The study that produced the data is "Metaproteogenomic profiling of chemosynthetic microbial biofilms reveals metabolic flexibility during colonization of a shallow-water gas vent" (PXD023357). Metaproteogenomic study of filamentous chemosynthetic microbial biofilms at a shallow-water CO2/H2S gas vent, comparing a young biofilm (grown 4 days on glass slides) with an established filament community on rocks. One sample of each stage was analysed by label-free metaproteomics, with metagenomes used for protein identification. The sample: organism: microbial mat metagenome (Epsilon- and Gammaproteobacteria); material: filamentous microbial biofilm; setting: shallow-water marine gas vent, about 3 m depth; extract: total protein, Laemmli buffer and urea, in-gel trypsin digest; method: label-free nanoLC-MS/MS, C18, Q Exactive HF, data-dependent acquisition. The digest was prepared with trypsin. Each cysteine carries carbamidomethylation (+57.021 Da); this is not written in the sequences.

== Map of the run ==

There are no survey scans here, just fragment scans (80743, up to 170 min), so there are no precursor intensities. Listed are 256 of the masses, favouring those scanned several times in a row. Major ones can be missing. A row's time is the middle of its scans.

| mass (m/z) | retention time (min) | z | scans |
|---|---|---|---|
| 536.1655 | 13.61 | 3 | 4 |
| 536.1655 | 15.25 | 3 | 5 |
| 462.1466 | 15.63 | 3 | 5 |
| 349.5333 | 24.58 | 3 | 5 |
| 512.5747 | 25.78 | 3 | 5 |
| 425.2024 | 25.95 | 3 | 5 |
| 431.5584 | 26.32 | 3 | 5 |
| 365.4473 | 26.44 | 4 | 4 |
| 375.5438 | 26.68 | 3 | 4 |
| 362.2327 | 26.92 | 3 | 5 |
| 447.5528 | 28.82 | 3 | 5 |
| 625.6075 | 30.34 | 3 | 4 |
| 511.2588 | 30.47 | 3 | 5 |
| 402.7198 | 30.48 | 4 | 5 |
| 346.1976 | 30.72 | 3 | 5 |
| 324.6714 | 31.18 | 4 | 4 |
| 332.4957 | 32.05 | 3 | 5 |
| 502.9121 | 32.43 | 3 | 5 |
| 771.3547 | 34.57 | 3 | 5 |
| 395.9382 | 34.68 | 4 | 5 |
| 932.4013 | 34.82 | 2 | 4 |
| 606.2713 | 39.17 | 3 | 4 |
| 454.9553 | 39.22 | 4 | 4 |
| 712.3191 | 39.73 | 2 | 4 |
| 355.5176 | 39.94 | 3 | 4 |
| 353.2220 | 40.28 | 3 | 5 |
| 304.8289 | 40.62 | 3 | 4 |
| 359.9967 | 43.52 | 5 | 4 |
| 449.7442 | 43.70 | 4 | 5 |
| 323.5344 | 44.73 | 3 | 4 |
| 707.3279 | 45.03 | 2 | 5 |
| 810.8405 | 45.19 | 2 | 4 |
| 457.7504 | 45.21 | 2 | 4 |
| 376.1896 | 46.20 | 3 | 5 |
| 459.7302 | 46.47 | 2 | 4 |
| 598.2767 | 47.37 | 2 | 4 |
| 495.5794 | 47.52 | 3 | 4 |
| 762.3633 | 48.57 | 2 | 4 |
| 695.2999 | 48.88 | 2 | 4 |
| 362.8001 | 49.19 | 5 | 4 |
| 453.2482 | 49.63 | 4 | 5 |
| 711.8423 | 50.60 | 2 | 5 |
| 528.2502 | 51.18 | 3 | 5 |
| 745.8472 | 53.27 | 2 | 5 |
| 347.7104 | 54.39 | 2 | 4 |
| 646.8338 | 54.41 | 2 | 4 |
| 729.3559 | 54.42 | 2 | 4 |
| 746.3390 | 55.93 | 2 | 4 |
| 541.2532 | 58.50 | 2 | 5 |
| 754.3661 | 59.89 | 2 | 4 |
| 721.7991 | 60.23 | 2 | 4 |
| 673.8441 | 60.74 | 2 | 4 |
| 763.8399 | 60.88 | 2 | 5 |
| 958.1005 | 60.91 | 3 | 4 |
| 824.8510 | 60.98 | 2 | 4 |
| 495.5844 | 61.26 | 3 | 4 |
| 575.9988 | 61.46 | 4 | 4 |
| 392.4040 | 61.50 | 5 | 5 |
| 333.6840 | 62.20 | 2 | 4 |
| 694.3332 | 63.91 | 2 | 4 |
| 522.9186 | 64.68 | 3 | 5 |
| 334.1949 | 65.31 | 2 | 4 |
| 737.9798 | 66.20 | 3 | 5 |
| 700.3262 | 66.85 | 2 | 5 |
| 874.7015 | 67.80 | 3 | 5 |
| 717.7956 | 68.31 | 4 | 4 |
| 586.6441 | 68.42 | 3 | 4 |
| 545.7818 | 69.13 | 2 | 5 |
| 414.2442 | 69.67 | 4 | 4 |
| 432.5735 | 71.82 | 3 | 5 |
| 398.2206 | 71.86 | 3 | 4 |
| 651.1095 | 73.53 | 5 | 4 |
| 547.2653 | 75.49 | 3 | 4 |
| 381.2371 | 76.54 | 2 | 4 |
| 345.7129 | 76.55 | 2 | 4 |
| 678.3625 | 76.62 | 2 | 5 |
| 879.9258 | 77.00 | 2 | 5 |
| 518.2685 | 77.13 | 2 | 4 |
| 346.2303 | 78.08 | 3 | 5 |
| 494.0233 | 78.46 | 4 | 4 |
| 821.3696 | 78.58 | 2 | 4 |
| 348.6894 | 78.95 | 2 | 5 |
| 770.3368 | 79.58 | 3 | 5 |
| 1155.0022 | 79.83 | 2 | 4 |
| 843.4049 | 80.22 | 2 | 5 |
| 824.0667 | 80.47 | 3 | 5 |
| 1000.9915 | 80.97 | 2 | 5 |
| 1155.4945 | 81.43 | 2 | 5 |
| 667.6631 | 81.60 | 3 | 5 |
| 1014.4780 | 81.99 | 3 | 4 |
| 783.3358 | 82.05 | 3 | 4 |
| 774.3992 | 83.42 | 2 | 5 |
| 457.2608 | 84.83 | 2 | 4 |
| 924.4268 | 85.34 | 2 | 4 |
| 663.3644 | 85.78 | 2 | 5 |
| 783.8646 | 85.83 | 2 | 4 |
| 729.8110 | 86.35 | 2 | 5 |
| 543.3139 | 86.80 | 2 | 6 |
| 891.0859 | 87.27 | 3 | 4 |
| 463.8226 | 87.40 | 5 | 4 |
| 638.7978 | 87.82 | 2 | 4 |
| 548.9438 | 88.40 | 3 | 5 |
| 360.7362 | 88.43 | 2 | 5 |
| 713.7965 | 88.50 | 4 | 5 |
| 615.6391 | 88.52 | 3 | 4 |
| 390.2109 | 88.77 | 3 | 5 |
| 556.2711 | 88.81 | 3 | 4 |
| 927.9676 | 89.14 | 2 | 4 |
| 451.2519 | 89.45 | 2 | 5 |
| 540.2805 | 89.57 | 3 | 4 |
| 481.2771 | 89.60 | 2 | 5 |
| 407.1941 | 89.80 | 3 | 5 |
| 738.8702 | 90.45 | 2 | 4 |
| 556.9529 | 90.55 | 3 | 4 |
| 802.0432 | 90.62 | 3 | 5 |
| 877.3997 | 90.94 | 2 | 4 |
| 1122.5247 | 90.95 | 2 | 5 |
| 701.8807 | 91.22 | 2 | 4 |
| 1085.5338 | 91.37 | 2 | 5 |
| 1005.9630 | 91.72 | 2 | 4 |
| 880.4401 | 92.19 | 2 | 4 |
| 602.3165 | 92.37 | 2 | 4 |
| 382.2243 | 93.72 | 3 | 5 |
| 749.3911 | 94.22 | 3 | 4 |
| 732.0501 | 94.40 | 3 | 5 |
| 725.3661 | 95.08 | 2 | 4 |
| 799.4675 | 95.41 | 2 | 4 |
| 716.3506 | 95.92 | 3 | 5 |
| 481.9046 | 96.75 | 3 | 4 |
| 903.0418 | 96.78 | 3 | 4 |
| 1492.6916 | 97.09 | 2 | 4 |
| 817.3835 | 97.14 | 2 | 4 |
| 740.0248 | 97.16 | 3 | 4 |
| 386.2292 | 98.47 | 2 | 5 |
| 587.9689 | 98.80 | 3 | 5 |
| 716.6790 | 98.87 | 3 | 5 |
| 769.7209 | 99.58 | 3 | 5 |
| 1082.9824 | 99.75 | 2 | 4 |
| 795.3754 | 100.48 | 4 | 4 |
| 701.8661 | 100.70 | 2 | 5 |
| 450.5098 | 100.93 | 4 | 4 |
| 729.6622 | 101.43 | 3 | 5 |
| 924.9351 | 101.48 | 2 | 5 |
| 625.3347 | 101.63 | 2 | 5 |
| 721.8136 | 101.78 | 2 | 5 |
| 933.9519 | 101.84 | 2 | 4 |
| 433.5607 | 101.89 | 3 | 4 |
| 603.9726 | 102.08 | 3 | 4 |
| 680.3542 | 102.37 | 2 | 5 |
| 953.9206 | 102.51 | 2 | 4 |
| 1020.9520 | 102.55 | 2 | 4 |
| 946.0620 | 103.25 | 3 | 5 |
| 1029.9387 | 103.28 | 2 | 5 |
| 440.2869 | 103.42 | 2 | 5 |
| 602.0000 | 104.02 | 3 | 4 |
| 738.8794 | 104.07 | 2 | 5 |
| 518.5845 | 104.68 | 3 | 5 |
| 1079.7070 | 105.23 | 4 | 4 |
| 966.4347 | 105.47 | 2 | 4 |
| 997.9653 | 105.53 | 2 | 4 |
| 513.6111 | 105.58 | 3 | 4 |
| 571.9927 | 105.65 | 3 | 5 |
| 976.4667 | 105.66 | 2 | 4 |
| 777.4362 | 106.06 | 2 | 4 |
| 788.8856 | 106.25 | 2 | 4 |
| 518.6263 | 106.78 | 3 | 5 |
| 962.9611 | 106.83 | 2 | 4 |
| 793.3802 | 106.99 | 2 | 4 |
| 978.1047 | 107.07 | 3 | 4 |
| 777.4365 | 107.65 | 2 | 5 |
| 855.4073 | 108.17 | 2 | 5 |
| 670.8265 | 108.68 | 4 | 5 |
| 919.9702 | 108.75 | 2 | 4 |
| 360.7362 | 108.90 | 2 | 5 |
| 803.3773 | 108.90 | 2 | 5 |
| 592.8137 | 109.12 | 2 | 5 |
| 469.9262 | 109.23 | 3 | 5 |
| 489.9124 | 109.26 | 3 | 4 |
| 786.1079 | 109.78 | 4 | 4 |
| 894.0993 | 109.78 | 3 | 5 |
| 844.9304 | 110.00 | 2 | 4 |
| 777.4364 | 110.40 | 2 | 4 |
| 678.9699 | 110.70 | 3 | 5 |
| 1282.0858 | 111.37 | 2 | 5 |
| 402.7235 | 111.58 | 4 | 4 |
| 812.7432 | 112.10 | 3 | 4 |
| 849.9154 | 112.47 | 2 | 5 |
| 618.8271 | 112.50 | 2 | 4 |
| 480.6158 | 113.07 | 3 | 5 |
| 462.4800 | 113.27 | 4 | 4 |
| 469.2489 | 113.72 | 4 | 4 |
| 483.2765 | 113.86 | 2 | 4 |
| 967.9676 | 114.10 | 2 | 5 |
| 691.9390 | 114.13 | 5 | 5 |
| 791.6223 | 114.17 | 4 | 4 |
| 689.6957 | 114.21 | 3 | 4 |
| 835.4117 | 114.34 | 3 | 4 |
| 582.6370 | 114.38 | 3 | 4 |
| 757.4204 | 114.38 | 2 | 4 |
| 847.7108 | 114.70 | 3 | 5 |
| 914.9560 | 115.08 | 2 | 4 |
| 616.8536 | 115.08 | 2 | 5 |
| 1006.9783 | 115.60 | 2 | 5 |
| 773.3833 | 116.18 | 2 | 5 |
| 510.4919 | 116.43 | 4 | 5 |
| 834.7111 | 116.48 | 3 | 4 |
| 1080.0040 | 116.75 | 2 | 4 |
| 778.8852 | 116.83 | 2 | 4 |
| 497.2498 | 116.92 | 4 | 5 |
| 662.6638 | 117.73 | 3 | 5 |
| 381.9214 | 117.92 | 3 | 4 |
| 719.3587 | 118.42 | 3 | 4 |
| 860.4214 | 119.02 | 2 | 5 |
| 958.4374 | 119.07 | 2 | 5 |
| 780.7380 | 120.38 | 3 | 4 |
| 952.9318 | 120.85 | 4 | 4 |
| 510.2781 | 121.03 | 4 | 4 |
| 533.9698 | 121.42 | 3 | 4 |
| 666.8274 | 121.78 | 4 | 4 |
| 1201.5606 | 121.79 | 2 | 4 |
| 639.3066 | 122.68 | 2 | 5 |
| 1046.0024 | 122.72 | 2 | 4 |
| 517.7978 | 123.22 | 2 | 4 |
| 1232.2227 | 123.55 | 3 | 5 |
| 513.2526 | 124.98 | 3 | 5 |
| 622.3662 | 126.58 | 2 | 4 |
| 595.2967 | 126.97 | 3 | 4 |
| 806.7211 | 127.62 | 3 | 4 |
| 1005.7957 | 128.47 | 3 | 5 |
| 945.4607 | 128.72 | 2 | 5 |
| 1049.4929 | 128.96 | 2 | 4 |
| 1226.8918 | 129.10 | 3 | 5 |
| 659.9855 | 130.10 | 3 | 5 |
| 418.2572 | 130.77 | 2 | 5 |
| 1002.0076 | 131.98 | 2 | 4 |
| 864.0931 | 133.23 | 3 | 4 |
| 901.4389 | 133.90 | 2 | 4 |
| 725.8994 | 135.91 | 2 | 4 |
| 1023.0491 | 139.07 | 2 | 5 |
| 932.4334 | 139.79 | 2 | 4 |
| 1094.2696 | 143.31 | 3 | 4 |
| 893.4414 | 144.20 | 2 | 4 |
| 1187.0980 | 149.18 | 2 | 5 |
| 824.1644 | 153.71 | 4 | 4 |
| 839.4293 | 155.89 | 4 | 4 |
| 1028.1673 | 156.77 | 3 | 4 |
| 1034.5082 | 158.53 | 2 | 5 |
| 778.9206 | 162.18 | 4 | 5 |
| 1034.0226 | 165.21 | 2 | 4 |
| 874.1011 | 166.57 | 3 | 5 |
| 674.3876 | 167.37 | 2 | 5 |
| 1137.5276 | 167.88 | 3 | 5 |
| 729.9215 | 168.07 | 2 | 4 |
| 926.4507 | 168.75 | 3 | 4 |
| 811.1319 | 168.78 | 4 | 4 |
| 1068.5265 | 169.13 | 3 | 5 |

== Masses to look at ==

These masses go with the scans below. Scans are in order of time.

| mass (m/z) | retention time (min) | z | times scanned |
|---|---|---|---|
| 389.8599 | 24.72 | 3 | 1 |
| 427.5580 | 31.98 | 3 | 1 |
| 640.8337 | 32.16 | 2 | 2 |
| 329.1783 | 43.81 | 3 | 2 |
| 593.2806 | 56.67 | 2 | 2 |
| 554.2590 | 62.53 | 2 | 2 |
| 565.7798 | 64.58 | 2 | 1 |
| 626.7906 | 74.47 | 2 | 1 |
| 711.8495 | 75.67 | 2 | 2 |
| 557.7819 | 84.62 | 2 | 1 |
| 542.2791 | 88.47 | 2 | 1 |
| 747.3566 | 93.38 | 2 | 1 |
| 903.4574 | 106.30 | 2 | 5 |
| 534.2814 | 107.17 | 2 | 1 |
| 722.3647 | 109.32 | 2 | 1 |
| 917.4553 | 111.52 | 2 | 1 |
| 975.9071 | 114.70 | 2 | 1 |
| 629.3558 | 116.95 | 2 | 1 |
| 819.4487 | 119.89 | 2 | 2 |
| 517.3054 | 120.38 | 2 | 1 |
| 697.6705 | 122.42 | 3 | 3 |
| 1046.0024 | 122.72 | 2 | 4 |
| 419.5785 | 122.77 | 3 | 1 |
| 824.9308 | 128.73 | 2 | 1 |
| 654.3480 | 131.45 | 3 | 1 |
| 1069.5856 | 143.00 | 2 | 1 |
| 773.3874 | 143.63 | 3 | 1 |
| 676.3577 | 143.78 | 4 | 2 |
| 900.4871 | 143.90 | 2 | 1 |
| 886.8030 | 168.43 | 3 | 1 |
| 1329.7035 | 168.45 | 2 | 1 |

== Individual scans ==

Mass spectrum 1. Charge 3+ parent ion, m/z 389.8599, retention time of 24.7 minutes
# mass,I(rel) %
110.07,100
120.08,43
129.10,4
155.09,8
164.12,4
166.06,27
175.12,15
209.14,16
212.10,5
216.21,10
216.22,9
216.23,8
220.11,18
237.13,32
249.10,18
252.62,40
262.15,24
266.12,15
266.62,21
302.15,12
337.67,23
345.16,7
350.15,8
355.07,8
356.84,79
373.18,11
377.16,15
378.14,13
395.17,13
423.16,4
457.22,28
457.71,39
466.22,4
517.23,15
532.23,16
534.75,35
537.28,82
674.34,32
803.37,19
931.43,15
ID: VHQEHFQSR (confidence 0.99)
Interpreted peaks: 110.07 immonium H, 120.08 immonium F, 175.12 y1, 209.14 a2, 237.13 b2, 262.15 y2, 266.12 internal-HQ, 337.67 y5 2+, 356.84 y8 3+, 373.18 y3-NH3, 377.16 internal-HQE-H2O, 395.17 internal-HQE, 457.22 y7-H2O 2+, 457.71 y7-NH3 2+, 466.22 y7 2+, 532.23 internal-HQEH, 534.75 y8 2+, 537.28 y4, 674.34 y5, 803.37 y6, 931.43 y7

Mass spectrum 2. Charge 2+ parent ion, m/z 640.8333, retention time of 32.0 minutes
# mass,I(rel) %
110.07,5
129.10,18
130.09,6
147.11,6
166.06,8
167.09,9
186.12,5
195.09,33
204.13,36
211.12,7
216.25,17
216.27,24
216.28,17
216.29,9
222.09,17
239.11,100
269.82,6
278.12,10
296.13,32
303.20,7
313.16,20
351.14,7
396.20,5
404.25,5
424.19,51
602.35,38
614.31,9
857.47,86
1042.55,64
ID: THGQPASPSTLGK (confidence 0.99)
Interpreted peaks: 110.07 immonium H, 129.10 y1-H2O, 130.09 y1-NH3, 147.11 y1, 167.09 internal-HG-CO, 186.12 y2-H2O, 195.09 internal-HG, 204.13 y2, 211.12 a2, 239.11 b2, 278.12 b3-H2O, 296.13 b3, 396.20 a4, 424.19 b4, 602.35 y6, 857.47 y9, 1042.55 y11

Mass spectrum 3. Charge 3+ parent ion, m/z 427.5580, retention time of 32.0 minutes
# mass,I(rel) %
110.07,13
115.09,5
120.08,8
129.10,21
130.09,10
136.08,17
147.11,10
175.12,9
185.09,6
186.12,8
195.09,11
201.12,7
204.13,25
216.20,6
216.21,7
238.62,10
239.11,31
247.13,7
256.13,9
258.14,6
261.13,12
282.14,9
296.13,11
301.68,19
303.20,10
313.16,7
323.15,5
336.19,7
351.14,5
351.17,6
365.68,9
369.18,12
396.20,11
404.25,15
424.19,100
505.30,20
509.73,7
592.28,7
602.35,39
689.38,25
The same neutral mass as scan 2, in a different charge state and at about the same time. The peaks in common include scan 2's b2, b3, b4, y1, y2 and y6.
ID: THGQPASPSTLGK (confidence 0.99)
Interpreted peaks: 110.07 immonium H, 129.10 y1-H2O, 130.09 y1-NH3, 147.11 y1, 185.09 internal-SP, 186.12 y2-H2O, 195.09 internal-HG, 201.12 y4-NH3 2+, 204.13 y2, 239.11 b2, 256.13 internal-PAS, 261.13 b5 2+, 296.13 b3, 301.68 y6 2+, 323.15 internal-HGQ, 336.19 y7-H2O 2+, 396.20 a4, 424.19 b4, 505.30 y5, 592.28 b6, 602.35 y6, 689.38 y7

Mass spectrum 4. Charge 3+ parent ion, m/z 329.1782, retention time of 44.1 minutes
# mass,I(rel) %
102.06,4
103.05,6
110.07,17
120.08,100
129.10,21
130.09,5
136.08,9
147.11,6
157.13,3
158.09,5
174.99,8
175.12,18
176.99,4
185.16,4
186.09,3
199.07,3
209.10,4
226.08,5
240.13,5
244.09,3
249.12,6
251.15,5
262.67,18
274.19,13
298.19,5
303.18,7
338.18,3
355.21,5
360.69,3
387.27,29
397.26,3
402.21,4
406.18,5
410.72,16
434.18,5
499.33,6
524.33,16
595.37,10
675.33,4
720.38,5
ID: FENAHIVR (confidence 0.99)
Interpreted peaks: 102.06 immonium E, 110.07 immonium H, 120.08 immonium F, 158.09 y1-NH3, 175.12 y1, 209.10 internal-AH, 226.08 internal-EN-H2O, 244.09 internal-EN, 249.12 a2, 251.15 internal-HI, 262.67 y4 2+, 274.19 y2, 298.19 y5 2+, 355.21 y6 2+, 387.27 y3, 410.72 y7-H2O 2+, 524.33 y4, 595.37 y5

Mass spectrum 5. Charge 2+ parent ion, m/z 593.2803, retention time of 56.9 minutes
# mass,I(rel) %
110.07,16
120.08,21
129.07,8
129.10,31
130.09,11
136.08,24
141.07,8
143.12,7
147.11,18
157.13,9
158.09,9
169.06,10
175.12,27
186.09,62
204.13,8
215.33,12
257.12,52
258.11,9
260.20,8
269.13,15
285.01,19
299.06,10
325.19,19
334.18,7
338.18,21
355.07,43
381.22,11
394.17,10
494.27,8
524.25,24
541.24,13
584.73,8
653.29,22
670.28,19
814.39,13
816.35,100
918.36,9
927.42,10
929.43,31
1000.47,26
ID: ANAIYEGEYR (confidence 0.99)
Interpreted peaks: 136.08 immonium Y, 158.09 a2, 169.06 b2-NH3, 175.12 y1, 186.09 b2, 257.12 b3, 338.18 y2, 524.25 y4, 653.29 y5, 816.35 y6, 929.43 y7, 1000.47 y8

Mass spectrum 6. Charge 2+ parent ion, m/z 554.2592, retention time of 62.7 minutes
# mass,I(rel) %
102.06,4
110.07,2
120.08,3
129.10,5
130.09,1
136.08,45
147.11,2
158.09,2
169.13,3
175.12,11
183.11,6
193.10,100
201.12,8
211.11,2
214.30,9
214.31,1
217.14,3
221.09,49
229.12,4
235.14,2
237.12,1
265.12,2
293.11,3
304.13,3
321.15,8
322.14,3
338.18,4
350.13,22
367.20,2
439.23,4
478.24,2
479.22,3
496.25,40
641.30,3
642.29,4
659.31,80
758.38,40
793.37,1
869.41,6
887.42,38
ID: GYEVYGTYR (confidence 0.99)
Interpreted peaks: 102.06 immonium E, 136.08 immonium Y, 158.09 y1-NH3, 175.12 y1, 193.10 a2, 201.12 internal-EV-CO, 211.11 internal-EV-H2O, 221.09 b2, 229.12 internal-EV, 237.12 internal-TY-CO, 265.12 internal-TY, 293.11 internal-YE, 321.15 y2-NH3, 322.14 a3, 338.18 y2, 350.13 b3, 439.23 y3, 478.24 y4-H2O, 479.22 y4-NH3, 496.25 y4, 641.30 y5-H2O, 642.29 y5-NH3, 659.31 y5, 758.38 y6, 869.41 y7-H2O, 887.42 y7

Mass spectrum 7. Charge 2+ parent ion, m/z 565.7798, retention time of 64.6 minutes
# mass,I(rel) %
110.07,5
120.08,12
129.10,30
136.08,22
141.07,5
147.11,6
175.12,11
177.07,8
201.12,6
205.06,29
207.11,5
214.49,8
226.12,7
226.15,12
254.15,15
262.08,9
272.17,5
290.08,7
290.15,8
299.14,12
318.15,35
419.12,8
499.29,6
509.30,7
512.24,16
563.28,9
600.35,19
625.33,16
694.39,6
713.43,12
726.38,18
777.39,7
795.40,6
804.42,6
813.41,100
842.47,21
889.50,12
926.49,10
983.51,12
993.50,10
ID: M(+15.99)GISTISSYR (confidence 0.99)
Interpreted peaks: 136.08 immonium Y, 141.07 b2-CH4SO, 175.12 y1, 177.07 a2, 201.12 internal-IS, 205.06 b2, 254.15 b3-CH4SO, 290.15 a3, 318.15 b3, 512.24 y4, 625.33 y5, 726.38 y6, 795.40 y7-H2O, 813.41 y7, 926.49 y8, 983.51 y9

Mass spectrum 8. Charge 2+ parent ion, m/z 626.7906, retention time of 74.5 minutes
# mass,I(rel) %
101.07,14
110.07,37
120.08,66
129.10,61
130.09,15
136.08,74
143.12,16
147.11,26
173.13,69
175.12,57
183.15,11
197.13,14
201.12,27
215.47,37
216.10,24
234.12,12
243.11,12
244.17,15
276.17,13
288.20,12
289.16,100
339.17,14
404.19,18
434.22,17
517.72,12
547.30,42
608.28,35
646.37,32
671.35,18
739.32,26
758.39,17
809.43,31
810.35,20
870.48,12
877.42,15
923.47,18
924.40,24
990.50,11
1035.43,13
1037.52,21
ID: SIQNAMGFN(+0.98)NR (confidence 0.90) / SIQNAMGFNN(+0.98)R (confidence 0.10)
The fragments leave the site open.
Interpreted peaks for the leading candidate: 101.07 immonium Q, 120.08 immonium F, 173.13 a2, 175.12 y1, 201.12 b2, 243.11 internal-QN, 289.16 y2, 404.19 y3, 608.28 y5, 739.32 y6, 810.35 y7, 924.40 y8, 1035.43 y9-NH3

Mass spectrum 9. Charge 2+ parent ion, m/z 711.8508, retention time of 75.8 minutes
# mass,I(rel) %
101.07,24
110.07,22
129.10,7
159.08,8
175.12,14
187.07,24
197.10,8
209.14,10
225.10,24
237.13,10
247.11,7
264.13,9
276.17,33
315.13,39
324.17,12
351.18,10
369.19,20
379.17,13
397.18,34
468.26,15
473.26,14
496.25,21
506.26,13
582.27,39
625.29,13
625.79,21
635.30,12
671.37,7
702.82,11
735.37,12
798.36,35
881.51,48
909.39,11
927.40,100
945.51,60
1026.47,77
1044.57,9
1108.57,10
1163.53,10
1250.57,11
ID: GEQYPIAM(+15.99)EGALK (confidence 0.90)
Interpreted peaks: 101.07 immonium Q, 129.10 y1-H2O, 159.08 a2, 187.07 b2, 315.13 b3, 473.26 y9 2+, 671.37 y7-CH4SO, 735.37 y7, 881.51 y9-CH4SO, 945.51 y9, 1044.57 y10-CH4SO, 1108.57 y10

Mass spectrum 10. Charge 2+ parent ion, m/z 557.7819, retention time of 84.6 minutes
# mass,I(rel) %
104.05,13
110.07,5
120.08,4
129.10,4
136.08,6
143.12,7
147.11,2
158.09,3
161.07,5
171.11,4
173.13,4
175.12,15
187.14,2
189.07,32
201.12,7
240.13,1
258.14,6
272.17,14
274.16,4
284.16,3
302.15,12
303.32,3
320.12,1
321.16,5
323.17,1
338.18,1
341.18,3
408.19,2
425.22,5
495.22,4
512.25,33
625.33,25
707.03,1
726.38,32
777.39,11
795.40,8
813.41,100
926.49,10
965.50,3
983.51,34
Relative to scan 7, the neutral mass is about 16.00 Da lighter. Recurring here: scan 7's y1, y4, y5, y6, y7, y8 and y9. Moved by the same mass: that scan's b2 to 189.07, b3 to 302.15.
ID: MGISTISSYR (confidence 0.99)
Interpreted peaks: 104.05 immonium M, 136.08 immonium Y, 143.12 internal-GI-CO, 158.09 y1-NH3, 161.07 a2, 171.11 internal-GI, 173.13 internal-IS-CO, 175.12 y1, 189.07 b2, 201.12 internal-IS, 240.13 internal-GIS-H2O, 258.14 internal-GIS, 274.16 a3, 302.15 b3, 321.16 y2-NH3, 338.18 y2, 408.19 y3-NH3, 425.22 y3, 495.22 y4-NH3, 512.25 y4, 625.33 y5, 726.38 y6, 795.40 y7-H2O, 813.41 y7, 926.49 y8, 965.50 y9-H2O, 983.51 y9

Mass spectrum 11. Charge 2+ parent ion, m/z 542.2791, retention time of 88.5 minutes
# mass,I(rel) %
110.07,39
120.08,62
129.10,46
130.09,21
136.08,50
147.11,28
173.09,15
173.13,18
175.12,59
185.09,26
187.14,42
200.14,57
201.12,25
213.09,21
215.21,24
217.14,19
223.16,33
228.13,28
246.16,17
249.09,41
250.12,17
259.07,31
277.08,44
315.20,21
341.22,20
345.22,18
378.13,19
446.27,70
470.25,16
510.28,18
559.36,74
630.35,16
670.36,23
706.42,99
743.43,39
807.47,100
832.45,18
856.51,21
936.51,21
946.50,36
ID: M(+15.99)ETFLTVAR (confidence 0.99)
Interpreted peaks: 120.08 immonium F, 173.13 internal-TV-CO, 175.12 y1, 201.12 internal-TV, 213.09 b2-CH4SO, 246.16 y2, 249.09 a2, 259.07 b2-H2O, 277.08 b2, 345.22 y3, 378.13 b3, 446.27 y4, 510.28 precursor-CH4SO 2+, 559.36 y5, 706.42 y6, 807.47 y7, 936.51 y8

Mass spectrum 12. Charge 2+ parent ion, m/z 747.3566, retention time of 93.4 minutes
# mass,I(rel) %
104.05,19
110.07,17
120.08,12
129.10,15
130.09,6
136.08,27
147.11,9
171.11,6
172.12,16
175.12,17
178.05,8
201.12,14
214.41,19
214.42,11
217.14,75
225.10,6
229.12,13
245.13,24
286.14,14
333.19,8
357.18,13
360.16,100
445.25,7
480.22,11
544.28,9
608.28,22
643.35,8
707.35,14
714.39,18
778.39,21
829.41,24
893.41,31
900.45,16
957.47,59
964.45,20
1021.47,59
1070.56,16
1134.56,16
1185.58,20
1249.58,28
ID: MLDLGADAVQM(+15.99)GTR (confidence 0.99)
Interpreted peaks: 104.05 immonium M, 171.11 internal-LG, 175.12 y1, 201.12 internal-LD-CO, 217.14 a2, 229.12 internal-LD, 245.13 b2, 286.14 internal-DLG, 333.19 y3, 357.18 internal-DLGA, 360.16 b3, 480.22 y4, 544.28 y5-CH4SO, 608.28 y5, 643.35 y6-CH4SO, 707.35 y6, 714.39 y7-CH4SO, 778.39 y7, 829.41 y8-CH4SO, 893.41 y8, 900.45 y9-CH4SO, 957.47 y10-CH4SO, 964.45 y9, 1021.47 y10, 1070.56 y11-CH4SO, 1134.56 y11, 1185.58 y12-CH4SO, 1249.58 y12

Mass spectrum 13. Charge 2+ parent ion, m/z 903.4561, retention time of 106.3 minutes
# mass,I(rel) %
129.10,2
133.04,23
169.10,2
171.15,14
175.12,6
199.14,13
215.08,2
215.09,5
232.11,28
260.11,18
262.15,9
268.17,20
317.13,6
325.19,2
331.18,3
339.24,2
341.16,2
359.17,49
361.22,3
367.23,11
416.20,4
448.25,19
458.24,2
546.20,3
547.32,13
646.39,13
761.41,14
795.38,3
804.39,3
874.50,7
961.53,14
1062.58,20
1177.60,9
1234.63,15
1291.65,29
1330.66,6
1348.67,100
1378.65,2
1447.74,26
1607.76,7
ID: VVCVGGGDTSIDVVSVSR (confidence 0.99)
Interpreted peaks: 133.04 immonium C(cam), 171.15 a2, 175.12 y1, 199.14 b2, 232.11 internal-VC-CO, 260.11 internal-VC, 262.15 y2, 317.13 internal-CVG, 331.18 a3, 341.16 b3-H2O, 359.17 b3, 361.22 y3, 416.20 internal-VCVG, 448.25 y4, 458.24 b4, 547.32 y5, 646.39 y6, 761.41 y7, 795.38 y16-H2O 2+, 804.39 y16 2+, 874.50 y8, 961.53 y9, 1062.58 y10, 1177.60 y11, 1234.63 y12, 1291.65 y13, 1330.66 y14-H2O, 1348.67 y14, 1447.74 y15, 1607.76 y16

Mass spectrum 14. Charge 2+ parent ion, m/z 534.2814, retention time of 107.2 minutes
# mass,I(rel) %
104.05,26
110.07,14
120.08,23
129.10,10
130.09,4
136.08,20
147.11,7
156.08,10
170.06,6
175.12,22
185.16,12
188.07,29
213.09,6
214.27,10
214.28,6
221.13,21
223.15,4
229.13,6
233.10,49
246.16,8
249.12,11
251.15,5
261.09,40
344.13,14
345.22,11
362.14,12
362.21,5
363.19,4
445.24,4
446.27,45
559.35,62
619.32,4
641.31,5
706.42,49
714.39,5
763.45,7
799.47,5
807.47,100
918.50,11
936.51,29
Relative to scan 11, this peptide measures about 16.00 Da lighter. Shared peaks include that scan's y1, y2, y3, y4, y5, y6, y7 and y8. Shifted by that mass: that scan's b2 to 261.09, b3 to 362.14.
ID: METFLTVAR (confidence 0.99)
Interpreted peaks: 104.05 immonium M, 120.08 immonium F, 175.12 y1, 221.13 internal-TF-CO, 229.13 y2-NH3, 233.10 a2, 246.16 y2, 249.12 internal-TF, 261.09 b2, 344.13 b3-H2O, 345.22 y3, 362.14 b3, 362.21 internal-TFL, 446.27 y4, 559.35 y5, 706.42 y6, 807.47 y7, 918.50 y8-H2O, 936.51 y8

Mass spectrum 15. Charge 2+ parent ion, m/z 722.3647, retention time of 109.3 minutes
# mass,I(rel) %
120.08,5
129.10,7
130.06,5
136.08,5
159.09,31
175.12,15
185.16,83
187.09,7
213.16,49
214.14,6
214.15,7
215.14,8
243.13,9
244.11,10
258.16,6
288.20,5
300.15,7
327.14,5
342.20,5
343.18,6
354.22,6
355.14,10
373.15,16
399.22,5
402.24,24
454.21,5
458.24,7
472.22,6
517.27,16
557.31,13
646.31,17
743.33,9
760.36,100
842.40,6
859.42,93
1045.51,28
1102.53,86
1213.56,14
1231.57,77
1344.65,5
ID: no confident match

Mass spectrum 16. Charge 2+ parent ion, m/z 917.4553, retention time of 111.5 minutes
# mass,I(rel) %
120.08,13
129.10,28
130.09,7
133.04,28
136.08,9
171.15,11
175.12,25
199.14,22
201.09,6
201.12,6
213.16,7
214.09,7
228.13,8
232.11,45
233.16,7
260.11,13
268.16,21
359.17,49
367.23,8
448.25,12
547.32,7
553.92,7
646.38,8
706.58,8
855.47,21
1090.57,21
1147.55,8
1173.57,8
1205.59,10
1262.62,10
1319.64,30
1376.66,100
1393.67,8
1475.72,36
ID: VVCVGGGDTS(+27.99)IDVVSVSR (confidence 0.50) / VVCVGGGDT(+27.99)SIDVVSVSR (confidence 0.40)
The fragments leave the site open.
Interpreted peaks for the leading candidate: 133.04 immonium C(cam), 171.15 a2, 175.12 y1, 199.14 b2, 232.11 internal-VC-CO, 260.11 internal-VC, 359.17 b3, 448.25 y4, 547.32 y5, 646.38 y6, 1090.57 y10, 1205.59 y11, 1262.62 y12, 1319.64 y13, 1376.66 y14, 1475.72 y15

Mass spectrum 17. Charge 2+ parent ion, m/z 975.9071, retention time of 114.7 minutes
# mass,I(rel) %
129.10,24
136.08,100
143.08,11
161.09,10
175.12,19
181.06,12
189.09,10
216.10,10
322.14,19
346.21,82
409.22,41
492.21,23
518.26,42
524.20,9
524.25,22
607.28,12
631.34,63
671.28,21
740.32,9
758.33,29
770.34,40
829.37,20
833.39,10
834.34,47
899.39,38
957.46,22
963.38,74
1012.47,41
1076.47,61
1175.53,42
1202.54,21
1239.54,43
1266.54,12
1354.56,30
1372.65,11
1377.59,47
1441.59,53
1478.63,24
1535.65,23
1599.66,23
ID: STYGTSDYLEYM(+15.99)DSFR (confidence 0.99)
Interpreted peaks: 136.08 immonium Y, 161.09 a2, 175.12 y1, 189.09 b2, 322.14 internal-TYG, 409.22 y3, 492.21 b5-H2O, 524.25 y4, 607.28 y5-CH4SO, 671.28 y5, 770.34 y6-CH4SO, 834.34 y6, 899.39 y7-CH4SO, 963.38 y7, 1012.47 y8-CH4SO, 1076.47 y8, 1175.53 y9-CH4SO, 1239.54 y9, 1354.56 y10, 1377.59 y11-CH4SO, 1441.59 y11, 1478.63 y12-CH4SO, 1535.65 y13-CH4SO, 1599.66 y13

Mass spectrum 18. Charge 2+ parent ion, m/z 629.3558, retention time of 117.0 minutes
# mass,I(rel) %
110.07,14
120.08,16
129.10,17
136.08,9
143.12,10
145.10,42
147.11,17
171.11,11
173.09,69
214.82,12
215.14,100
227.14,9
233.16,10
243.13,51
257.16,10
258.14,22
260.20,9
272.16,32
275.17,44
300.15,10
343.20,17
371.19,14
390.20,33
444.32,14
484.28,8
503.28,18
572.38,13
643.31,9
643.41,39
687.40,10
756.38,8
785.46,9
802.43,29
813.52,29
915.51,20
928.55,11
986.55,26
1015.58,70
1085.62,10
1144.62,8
ID: TAVAIDAILN(+0.98)QK (confidence 0.70) / TAVAIDAIIN(+0.98)QK (confidence 0.30)
The sequence fits with Ile and with Leu.
Interpreted peaks for the leading candidate: 129.10 y1-H2O, 143.12 internal-AV-CO, 145.10 a2, 147.11 y1, 171.11 internal-AV, 173.09 b2, 257.16 y2-H2O, 258.14 y2-NH3, 272.16 b3, 275.17 y2, 300.15 internal-AID, 343.20 b4, 371.19 internal-AIDA, 390.20 y3, 503.28 y4, 687.40 y6, 802.43 y7, 915.51 y8, 986.55 y9, 1085.62 y10

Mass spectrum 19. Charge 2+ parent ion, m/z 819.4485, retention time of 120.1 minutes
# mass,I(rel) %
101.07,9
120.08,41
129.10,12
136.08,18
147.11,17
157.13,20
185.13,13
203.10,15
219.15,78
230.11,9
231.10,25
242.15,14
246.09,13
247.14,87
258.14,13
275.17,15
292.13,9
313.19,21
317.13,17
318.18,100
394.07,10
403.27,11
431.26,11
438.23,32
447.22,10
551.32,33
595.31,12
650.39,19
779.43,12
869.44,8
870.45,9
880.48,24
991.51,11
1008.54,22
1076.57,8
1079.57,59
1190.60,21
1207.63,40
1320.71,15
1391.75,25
ID: none found

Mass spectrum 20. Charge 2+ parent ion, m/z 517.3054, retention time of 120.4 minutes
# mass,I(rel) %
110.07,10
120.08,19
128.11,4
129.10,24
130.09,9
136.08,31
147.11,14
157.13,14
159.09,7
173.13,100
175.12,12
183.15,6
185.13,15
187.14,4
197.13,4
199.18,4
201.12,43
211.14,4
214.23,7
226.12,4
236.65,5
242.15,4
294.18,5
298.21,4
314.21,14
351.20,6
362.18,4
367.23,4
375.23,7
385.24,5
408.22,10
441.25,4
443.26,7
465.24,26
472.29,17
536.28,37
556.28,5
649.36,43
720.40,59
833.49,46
ID: SILALAGGGFK (confidence 0.50) / SIIALAGGGFK (confidence 0.50)
The sequence fits with Ile and with Leu.
Interpreted peaks for the leading candidate: 120.08 immonium F, 129.10 y1-H2O, 130.09 y1-NH3, 147.11 y1, 157.13 internal-LA-CO, 173.13 a2, 185.13 internal-LA, 201.12 b2, 242.15 internal-LAG, 294.18 y2, 298.21 internal-ILA, 314.21 b3, 351.20 y3, 367.23 b4-H2O, 385.24 b4, 408.22 y4, 465.24 y5, 536.28 y6, 649.36 y7, 720.40 y8, 833.49 y9

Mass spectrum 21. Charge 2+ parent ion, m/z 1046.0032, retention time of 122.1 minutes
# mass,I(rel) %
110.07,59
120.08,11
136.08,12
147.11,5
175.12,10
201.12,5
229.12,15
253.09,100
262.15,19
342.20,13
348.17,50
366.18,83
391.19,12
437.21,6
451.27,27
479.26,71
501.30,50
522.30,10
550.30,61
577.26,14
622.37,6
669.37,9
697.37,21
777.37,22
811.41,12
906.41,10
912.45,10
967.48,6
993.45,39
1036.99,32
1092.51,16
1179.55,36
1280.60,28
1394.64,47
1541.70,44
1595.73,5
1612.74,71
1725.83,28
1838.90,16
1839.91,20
ID: HDLIAFNTSVSESLGEESR (confidence 0.99)
Interpreted peaks: 110.07 immonium H, 120.08 immonium F, 175.12 y1, 201.12 internal-SL, 229.12 internal-DL, 253.09 b2, 262.15 y2, 342.20 internal-DLI, 348.17 b3-H2O, 366.18 b3, 391.19 y3, 451.27 a4, 479.26 b4, 522.30 a5, 550.30 b5, 577.26 y5, 669.37 a6, 697.37 b6, 777.37 y7, 811.41 b7, 906.41 y8, 912.45 b8, 993.45 y9, 1036.99 precursor-H2O 2+, 1092.51 y10, 1179.55 y11, 1280.60 y12, 1394.64 y13, 1541.70 y14, 1595.73 y15-NH3, 1612.74 y15, 1725.83 y16, 1838.90 y17, 1839.91 y17 isotope

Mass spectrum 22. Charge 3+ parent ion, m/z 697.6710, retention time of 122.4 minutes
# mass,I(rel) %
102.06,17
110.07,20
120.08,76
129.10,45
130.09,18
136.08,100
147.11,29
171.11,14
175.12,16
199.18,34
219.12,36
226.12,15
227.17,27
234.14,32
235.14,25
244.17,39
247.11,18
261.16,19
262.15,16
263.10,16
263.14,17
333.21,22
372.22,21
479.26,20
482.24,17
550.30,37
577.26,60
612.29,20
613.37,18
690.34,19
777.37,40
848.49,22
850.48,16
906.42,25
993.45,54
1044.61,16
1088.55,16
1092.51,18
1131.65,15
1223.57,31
The same neutral mass as scan 21, at another charge and at about the same time. Shared peaks include that scan's b5, y1, y2, y5, y7, y8, y9 and y10.
ID: HDLIAFNTSVSESLGEESR (confidence 0.99)
Interpreted peaks: 102.06 immonium E, 110.07 immonium H, 120.08 immonium F, 175.12 y1, 262.15 y2, 479.26 b4, 550.30 b5, 577.26 y5, 690.34 y6, 777.37 y7, 906.42 y8, 993.45 y9, 1092.51 y10

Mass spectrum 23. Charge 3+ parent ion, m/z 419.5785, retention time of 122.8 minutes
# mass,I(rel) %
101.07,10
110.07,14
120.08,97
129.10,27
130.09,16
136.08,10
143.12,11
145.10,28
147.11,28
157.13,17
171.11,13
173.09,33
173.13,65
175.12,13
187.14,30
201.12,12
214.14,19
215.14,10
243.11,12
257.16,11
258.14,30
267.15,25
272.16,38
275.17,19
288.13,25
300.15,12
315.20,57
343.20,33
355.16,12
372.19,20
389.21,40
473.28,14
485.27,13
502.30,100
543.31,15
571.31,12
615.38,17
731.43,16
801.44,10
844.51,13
ID: TAVAIDAILNQK (confidence 0.45) / ATVAIDAIINQK (confidence 0.30) / TAVAIDAIINQK (confidence 0.20)
Interpreted peaks for the leading candidate: 101.07 immonium Q, 129.10 y1-H2O, 130.09 y1-NH3, 143.12 internal-AV-CO, 145.10 a2, 147.11 y1, 171.11 internal-AV, 173.09 b2, 243.11 internal-NQ, 257.16 y2-H2O, 258.14 y2-NH3, 272.16 b3, 275.17 y2, 300.15 internal-AID, 315.20 a4, 343.20 b4, 372.19 y3-NH3, 389.21 y3, 485.27 y4-NH3, 502.30 y4, 543.31 a6, 571.31 b6, 615.38 y5, 801.44 y7

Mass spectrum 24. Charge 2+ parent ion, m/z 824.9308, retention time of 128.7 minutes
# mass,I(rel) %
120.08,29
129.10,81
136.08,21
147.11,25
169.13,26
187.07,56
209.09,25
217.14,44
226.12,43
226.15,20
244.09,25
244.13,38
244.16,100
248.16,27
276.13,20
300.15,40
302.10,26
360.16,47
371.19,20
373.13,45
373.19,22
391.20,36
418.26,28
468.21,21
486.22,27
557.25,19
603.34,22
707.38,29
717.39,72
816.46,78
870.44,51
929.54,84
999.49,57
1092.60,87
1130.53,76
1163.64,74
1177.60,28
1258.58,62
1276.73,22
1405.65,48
ID: ADGELAYLVNNAGITK (confidence 0.99)
Interpreted peaks: 129.10 y1-H2O, 136.08 immonium Y, 147.11 y1, 187.07 b2, 244.09 b3, 248.16 y2, 300.15 internal-GEL, 302.10 internal-DGE, 371.19 internal-GELA, 373.13 b4, 418.26 y4, 468.21 b5-H2O, 486.22 b5, 557.25 b6, 603.34 y6, 717.39 y7, 816.46 y8, 929.54 y9, 1092.60 y10, 1163.64 y11, 1276.73 y12

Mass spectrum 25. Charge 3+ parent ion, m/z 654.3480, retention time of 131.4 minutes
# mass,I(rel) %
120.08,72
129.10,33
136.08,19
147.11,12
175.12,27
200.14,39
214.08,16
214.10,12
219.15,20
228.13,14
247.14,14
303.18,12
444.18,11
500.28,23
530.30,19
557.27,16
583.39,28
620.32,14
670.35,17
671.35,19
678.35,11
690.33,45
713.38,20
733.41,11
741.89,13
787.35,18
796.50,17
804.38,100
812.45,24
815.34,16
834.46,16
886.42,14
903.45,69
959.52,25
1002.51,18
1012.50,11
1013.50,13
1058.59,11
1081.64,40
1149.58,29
ID: EKLDNLVFVVNCNLQR (confidence 0.95)
Interpreted peaks: 120.08 immonium F, 175.12 y1, 200.14 internal-NL-CO, 219.15 internal-VF-CO, 228.13 internal-NL, 247.14 internal-VF, 303.18 y2, 530.30 y4, 690.33 y5, 713.38 b6, 787.35 y6-NH3, 804.38 y6, 812.45 b7, 886.42 y7-NH3, 903.45 y7, 959.52 b8, 1002.51 y8, 1058.59 b9, 1149.58 y9

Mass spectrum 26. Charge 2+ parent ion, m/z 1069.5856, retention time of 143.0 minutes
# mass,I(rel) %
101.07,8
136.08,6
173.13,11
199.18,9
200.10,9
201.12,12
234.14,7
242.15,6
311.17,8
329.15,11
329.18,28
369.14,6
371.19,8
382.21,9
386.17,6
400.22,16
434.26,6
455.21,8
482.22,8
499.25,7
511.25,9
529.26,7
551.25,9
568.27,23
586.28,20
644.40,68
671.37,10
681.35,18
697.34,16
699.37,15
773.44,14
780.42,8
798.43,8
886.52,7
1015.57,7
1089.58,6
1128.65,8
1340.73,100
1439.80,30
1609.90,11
ID: no confident match

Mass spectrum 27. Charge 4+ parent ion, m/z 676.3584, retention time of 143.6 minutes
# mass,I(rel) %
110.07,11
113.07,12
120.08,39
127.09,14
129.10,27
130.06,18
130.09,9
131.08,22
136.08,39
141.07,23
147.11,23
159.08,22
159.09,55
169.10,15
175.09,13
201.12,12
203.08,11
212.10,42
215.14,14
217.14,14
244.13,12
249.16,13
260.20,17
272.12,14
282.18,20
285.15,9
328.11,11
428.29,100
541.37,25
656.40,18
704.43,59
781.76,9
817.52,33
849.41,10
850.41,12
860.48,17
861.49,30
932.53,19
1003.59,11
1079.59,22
ID: TKMLTFSHGLKPDDQWLYLPALK (confidence 0.90)
Interpreted peaks: 110.07 immonium H, 120.08 immonium F, 129.10 y1-H2O, 130.09 y1-NH3, 136.08 immonium Y, 147.11 y1, 159.09 immonium W, 169.10 internal-PA, 215.14 internal-LT, 260.20 y2, 282.18 internal-LPA, 328.11 internal-PDD, 428.29 y4, 541.37 y5, 704.43 y6, 817.52 y7, 1003.59 y8

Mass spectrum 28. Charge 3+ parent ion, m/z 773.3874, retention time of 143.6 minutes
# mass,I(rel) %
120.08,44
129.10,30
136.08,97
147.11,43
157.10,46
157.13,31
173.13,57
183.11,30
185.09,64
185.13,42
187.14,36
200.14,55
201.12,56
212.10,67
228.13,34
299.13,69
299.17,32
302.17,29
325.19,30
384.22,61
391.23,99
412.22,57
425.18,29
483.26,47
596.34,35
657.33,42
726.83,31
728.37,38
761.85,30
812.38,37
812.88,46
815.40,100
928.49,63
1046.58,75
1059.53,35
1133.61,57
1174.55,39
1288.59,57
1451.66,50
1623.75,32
ID: SPNIAIVTAYNDMLSAHEPFK (confidence 0.99)
Interpreted peaks: 120.08 immonium F, 129.10 y1-H2O, 136.08 immonium Y, 147.11 y1, 157.10 a2, 157.13 internal-IA-CO, 173.13 internal-VT-CO, 183.11 internal-VT-H2O, 185.09 b2, 185.13 internal-IA, 200.14 internal-NI-CO, 201.12 internal-VT, 212.10 internal-PN, 228.13 internal-NI, 299.13 b3, 299.17 internal-NIA, 325.19 internal-PNI, 384.22 a4, 391.23 y3, 412.22 b4, 425.18 internal-SAHE, 483.26 b5, 596.34 b6, 657.33 y5, 728.37 y6, 761.85 y13 2+, 812.38 y14 2+, 812.88 y14 2+ isotope, 815.40 y7, 928.49 y8, 1059.53 y9, 1174.55 y10, 1288.59 y11, 1451.66 y12, 1623.75 y14

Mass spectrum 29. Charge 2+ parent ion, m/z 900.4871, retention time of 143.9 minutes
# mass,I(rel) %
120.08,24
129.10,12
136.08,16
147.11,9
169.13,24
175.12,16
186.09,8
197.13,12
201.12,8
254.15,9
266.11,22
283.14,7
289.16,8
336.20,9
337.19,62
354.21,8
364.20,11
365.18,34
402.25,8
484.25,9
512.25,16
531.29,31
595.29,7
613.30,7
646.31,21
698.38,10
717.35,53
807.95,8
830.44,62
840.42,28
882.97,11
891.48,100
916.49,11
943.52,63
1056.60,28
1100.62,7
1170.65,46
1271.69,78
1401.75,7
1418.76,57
ID: QGPVFTNLLLADEINR (confidence 0.99)
Interpreted peaks: 120.08 immonium F, 169.13 internal-PV-CO, 175.12 y1, 186.09 b2, 197.13 internal-PV, 254.15 internal-GPV, 266.11 b3-NH3, 283.14 b3, 289.16 y2, 364.20 b4-H2O, 365.18 b4-NH3, 402.25 y3, 512.25 b5-NH3, 531.29 y4, 613.30 b6-NH3, 646.31 y5, 717.35 y6, 807.95 y14 2+, 830.44 y7, 840.42 b8-NH3, 891.48 precursor-H2O 2+, 943.52 y8, 1056.60 y9, 1170.65 y10, 1271.69 y11, 1401.75 y12-NH3, 1418.76 y12

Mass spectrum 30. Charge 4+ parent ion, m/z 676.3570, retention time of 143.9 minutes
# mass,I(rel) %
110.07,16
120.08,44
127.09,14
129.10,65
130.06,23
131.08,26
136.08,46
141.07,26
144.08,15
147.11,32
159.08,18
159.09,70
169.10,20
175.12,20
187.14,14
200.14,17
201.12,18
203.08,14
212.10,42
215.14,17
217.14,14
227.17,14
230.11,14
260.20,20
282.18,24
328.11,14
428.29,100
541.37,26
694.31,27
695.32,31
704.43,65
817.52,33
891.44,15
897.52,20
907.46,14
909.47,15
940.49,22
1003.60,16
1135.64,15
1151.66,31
Same precursor as scan 27 and at about the same time. Shared peaks include scan 27's y1, y2, y4, y5, y6, y7 and y8.
ID: TKMLTFSHGLKPDDQWLYLPALK (confidence 0.90)
Interpreted peaks: 110.07 immonium H, 120.08 immonium F, 129.10 y1-H2O, 136.08 immonium Y, 147.11 y1, 159.09 immonium W, 169.10 internal-PA, 187.14 internal-LT-CO, 215.14 internal-LT, 260.20 y2, 282.18 internal-LPA, 328.11 internal-PDD, 428.29 y4, 541.37 y5, 704.43 y6, 817.52 y7, 1003.60 y8

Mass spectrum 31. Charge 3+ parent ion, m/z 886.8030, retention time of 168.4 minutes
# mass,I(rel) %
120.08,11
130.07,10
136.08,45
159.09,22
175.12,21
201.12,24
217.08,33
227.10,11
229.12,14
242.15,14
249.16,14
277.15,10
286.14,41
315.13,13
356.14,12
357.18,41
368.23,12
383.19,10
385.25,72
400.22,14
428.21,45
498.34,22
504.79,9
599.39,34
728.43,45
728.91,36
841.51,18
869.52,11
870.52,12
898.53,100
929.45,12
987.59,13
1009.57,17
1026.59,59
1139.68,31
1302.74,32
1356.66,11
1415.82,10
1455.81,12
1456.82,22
ID: DLGAAPSPFNSWLYIQGLETLPLR (confidence 0.99)
Interpreted peaks: 120.08 immonium F, 136.08 immonium Y, 159.09 immonium W, 175.12 y1, 201.12 a2, 229.12 b2, 242.15 internal-IQ, 249.16 internal-LY-CO, 277.15 internal-LY, 286.14 b3, 357.18 b4, 368.23 y3-NH3, 385.25 y3, 400.22 a5, 428.21 b5, 498.34 y4, 504.79 y9-H2O 2+, 599.39 y5, 728.43 y6, 841.51 y7, 898.53 y8, 1009.57 y9-NH3, 1026.59 y9, 1139.68 y10, 1302.74 y11, 1356.66 b13, 1415.82 y12

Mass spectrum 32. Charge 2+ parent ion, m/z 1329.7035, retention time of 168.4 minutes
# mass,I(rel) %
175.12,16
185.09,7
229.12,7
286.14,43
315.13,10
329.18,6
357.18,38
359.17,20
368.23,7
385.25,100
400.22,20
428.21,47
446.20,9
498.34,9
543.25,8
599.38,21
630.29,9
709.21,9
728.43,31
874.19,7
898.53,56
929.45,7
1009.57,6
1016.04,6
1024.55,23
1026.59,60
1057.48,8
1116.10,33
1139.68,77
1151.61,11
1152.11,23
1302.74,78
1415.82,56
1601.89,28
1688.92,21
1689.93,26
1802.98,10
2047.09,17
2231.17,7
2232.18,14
Same neutral mass as scan 31, in a different charge state and at about the same time. Shared peaks include that scan's y4, y5, y6, y8, y9, y10, y11 and y12.
ID: DLGAAPSPFNSWLYIQGLETLPLR (confidence 0.99)
Interpreted peaks: 175.12 y1, 185.09 internal-PS, 229.12 b2, 286.14 b3, 329.18 a4, 357.18 b4, 359.17 internal-PFN, 368.23 y3-NH3, 385.25 y3, 400.22 a5, 428.21 b5, 446.20 internal-SPFN, 498.34 y4, 543.25 internal-PSPFN, 599.38 y5, 630.29 internal-PSPFNS, 728.43 y6, 898.53 y8, 1009.57 y9-NH3, 1026.59 y9, 1057.48 b11, 1116.10 y19 2+, 1139.68 y10, 1151.61 y20 2+, 1152.11 y20 2+ isotope, 1302.74 y11, 1415.82 y12, 1601.89 y13, 1688.92 y14, 1689.93 y14 isotope, 1802.98 y15, 2047.09 y17, 2231.17 y19, 2232.18 y19 isotope

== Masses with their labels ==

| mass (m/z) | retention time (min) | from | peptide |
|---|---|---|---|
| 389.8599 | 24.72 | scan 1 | VHQEHFQSR |
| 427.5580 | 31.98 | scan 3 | THGQPASPSTLGK |
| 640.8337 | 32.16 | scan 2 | THGQPASPSTLGK |
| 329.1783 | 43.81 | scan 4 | FENAHIVR |
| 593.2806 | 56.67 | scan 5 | ANAIYEGEYR |
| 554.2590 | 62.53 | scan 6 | GYEVYGTYR |
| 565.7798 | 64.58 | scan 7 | M(+15.99)GISTISSYR |
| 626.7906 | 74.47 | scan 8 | SIQNAMGFN(+0.98)NR (site uncertain) |
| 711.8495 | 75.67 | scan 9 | GEQYPIAM(+15.99)EGALK |
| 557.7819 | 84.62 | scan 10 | MGISTISSYR |
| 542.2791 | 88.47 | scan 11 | M(+15.99)ETFLTVAR |
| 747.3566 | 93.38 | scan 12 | MLDLGADAVQM(+15.99)GTR |
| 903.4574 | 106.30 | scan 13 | VVCVGGGDTSIDVVSVSR |
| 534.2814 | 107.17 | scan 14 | METFLTVAR |
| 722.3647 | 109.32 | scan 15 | unassigned |
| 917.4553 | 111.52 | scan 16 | VVCVGGGDTS(+27.99)IDVVSVSR (site uncertain) |
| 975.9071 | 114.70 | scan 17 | STYGTSDYLEYM(+15.99)DSFR |
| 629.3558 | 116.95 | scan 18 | TAVAIDAILN(+0.98)QK (I or L uncertain) |
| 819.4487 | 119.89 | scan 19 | unassigned |
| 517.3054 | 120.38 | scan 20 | SILALAGGGFK (I or L uncertain) |
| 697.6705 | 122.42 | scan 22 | HDLIAFNTSVSESLGEESR |
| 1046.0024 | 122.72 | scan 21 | HDLIAFNTSVSESLGEESR |
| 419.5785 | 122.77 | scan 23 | TAVAIDAILNQK (only a guess) |
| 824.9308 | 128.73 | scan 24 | ADGELAYLVNNAGITK |
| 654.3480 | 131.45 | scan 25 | EKLDNLVFVVNCNLQR |
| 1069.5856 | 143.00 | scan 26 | unassigned |
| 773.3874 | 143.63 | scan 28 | SPNIAIVTAYNDMLSAHEPFK |
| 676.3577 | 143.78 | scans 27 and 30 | TKMLTFSHGLKPDDQWLYLPALK |
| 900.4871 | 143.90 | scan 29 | QGPVFTNLLLADEINR |
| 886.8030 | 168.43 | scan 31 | DLGAAPSPFNSWLYIQGLETLPLR |
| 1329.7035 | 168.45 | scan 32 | DLGAAPSPFNSWLYIQGLETLPLR |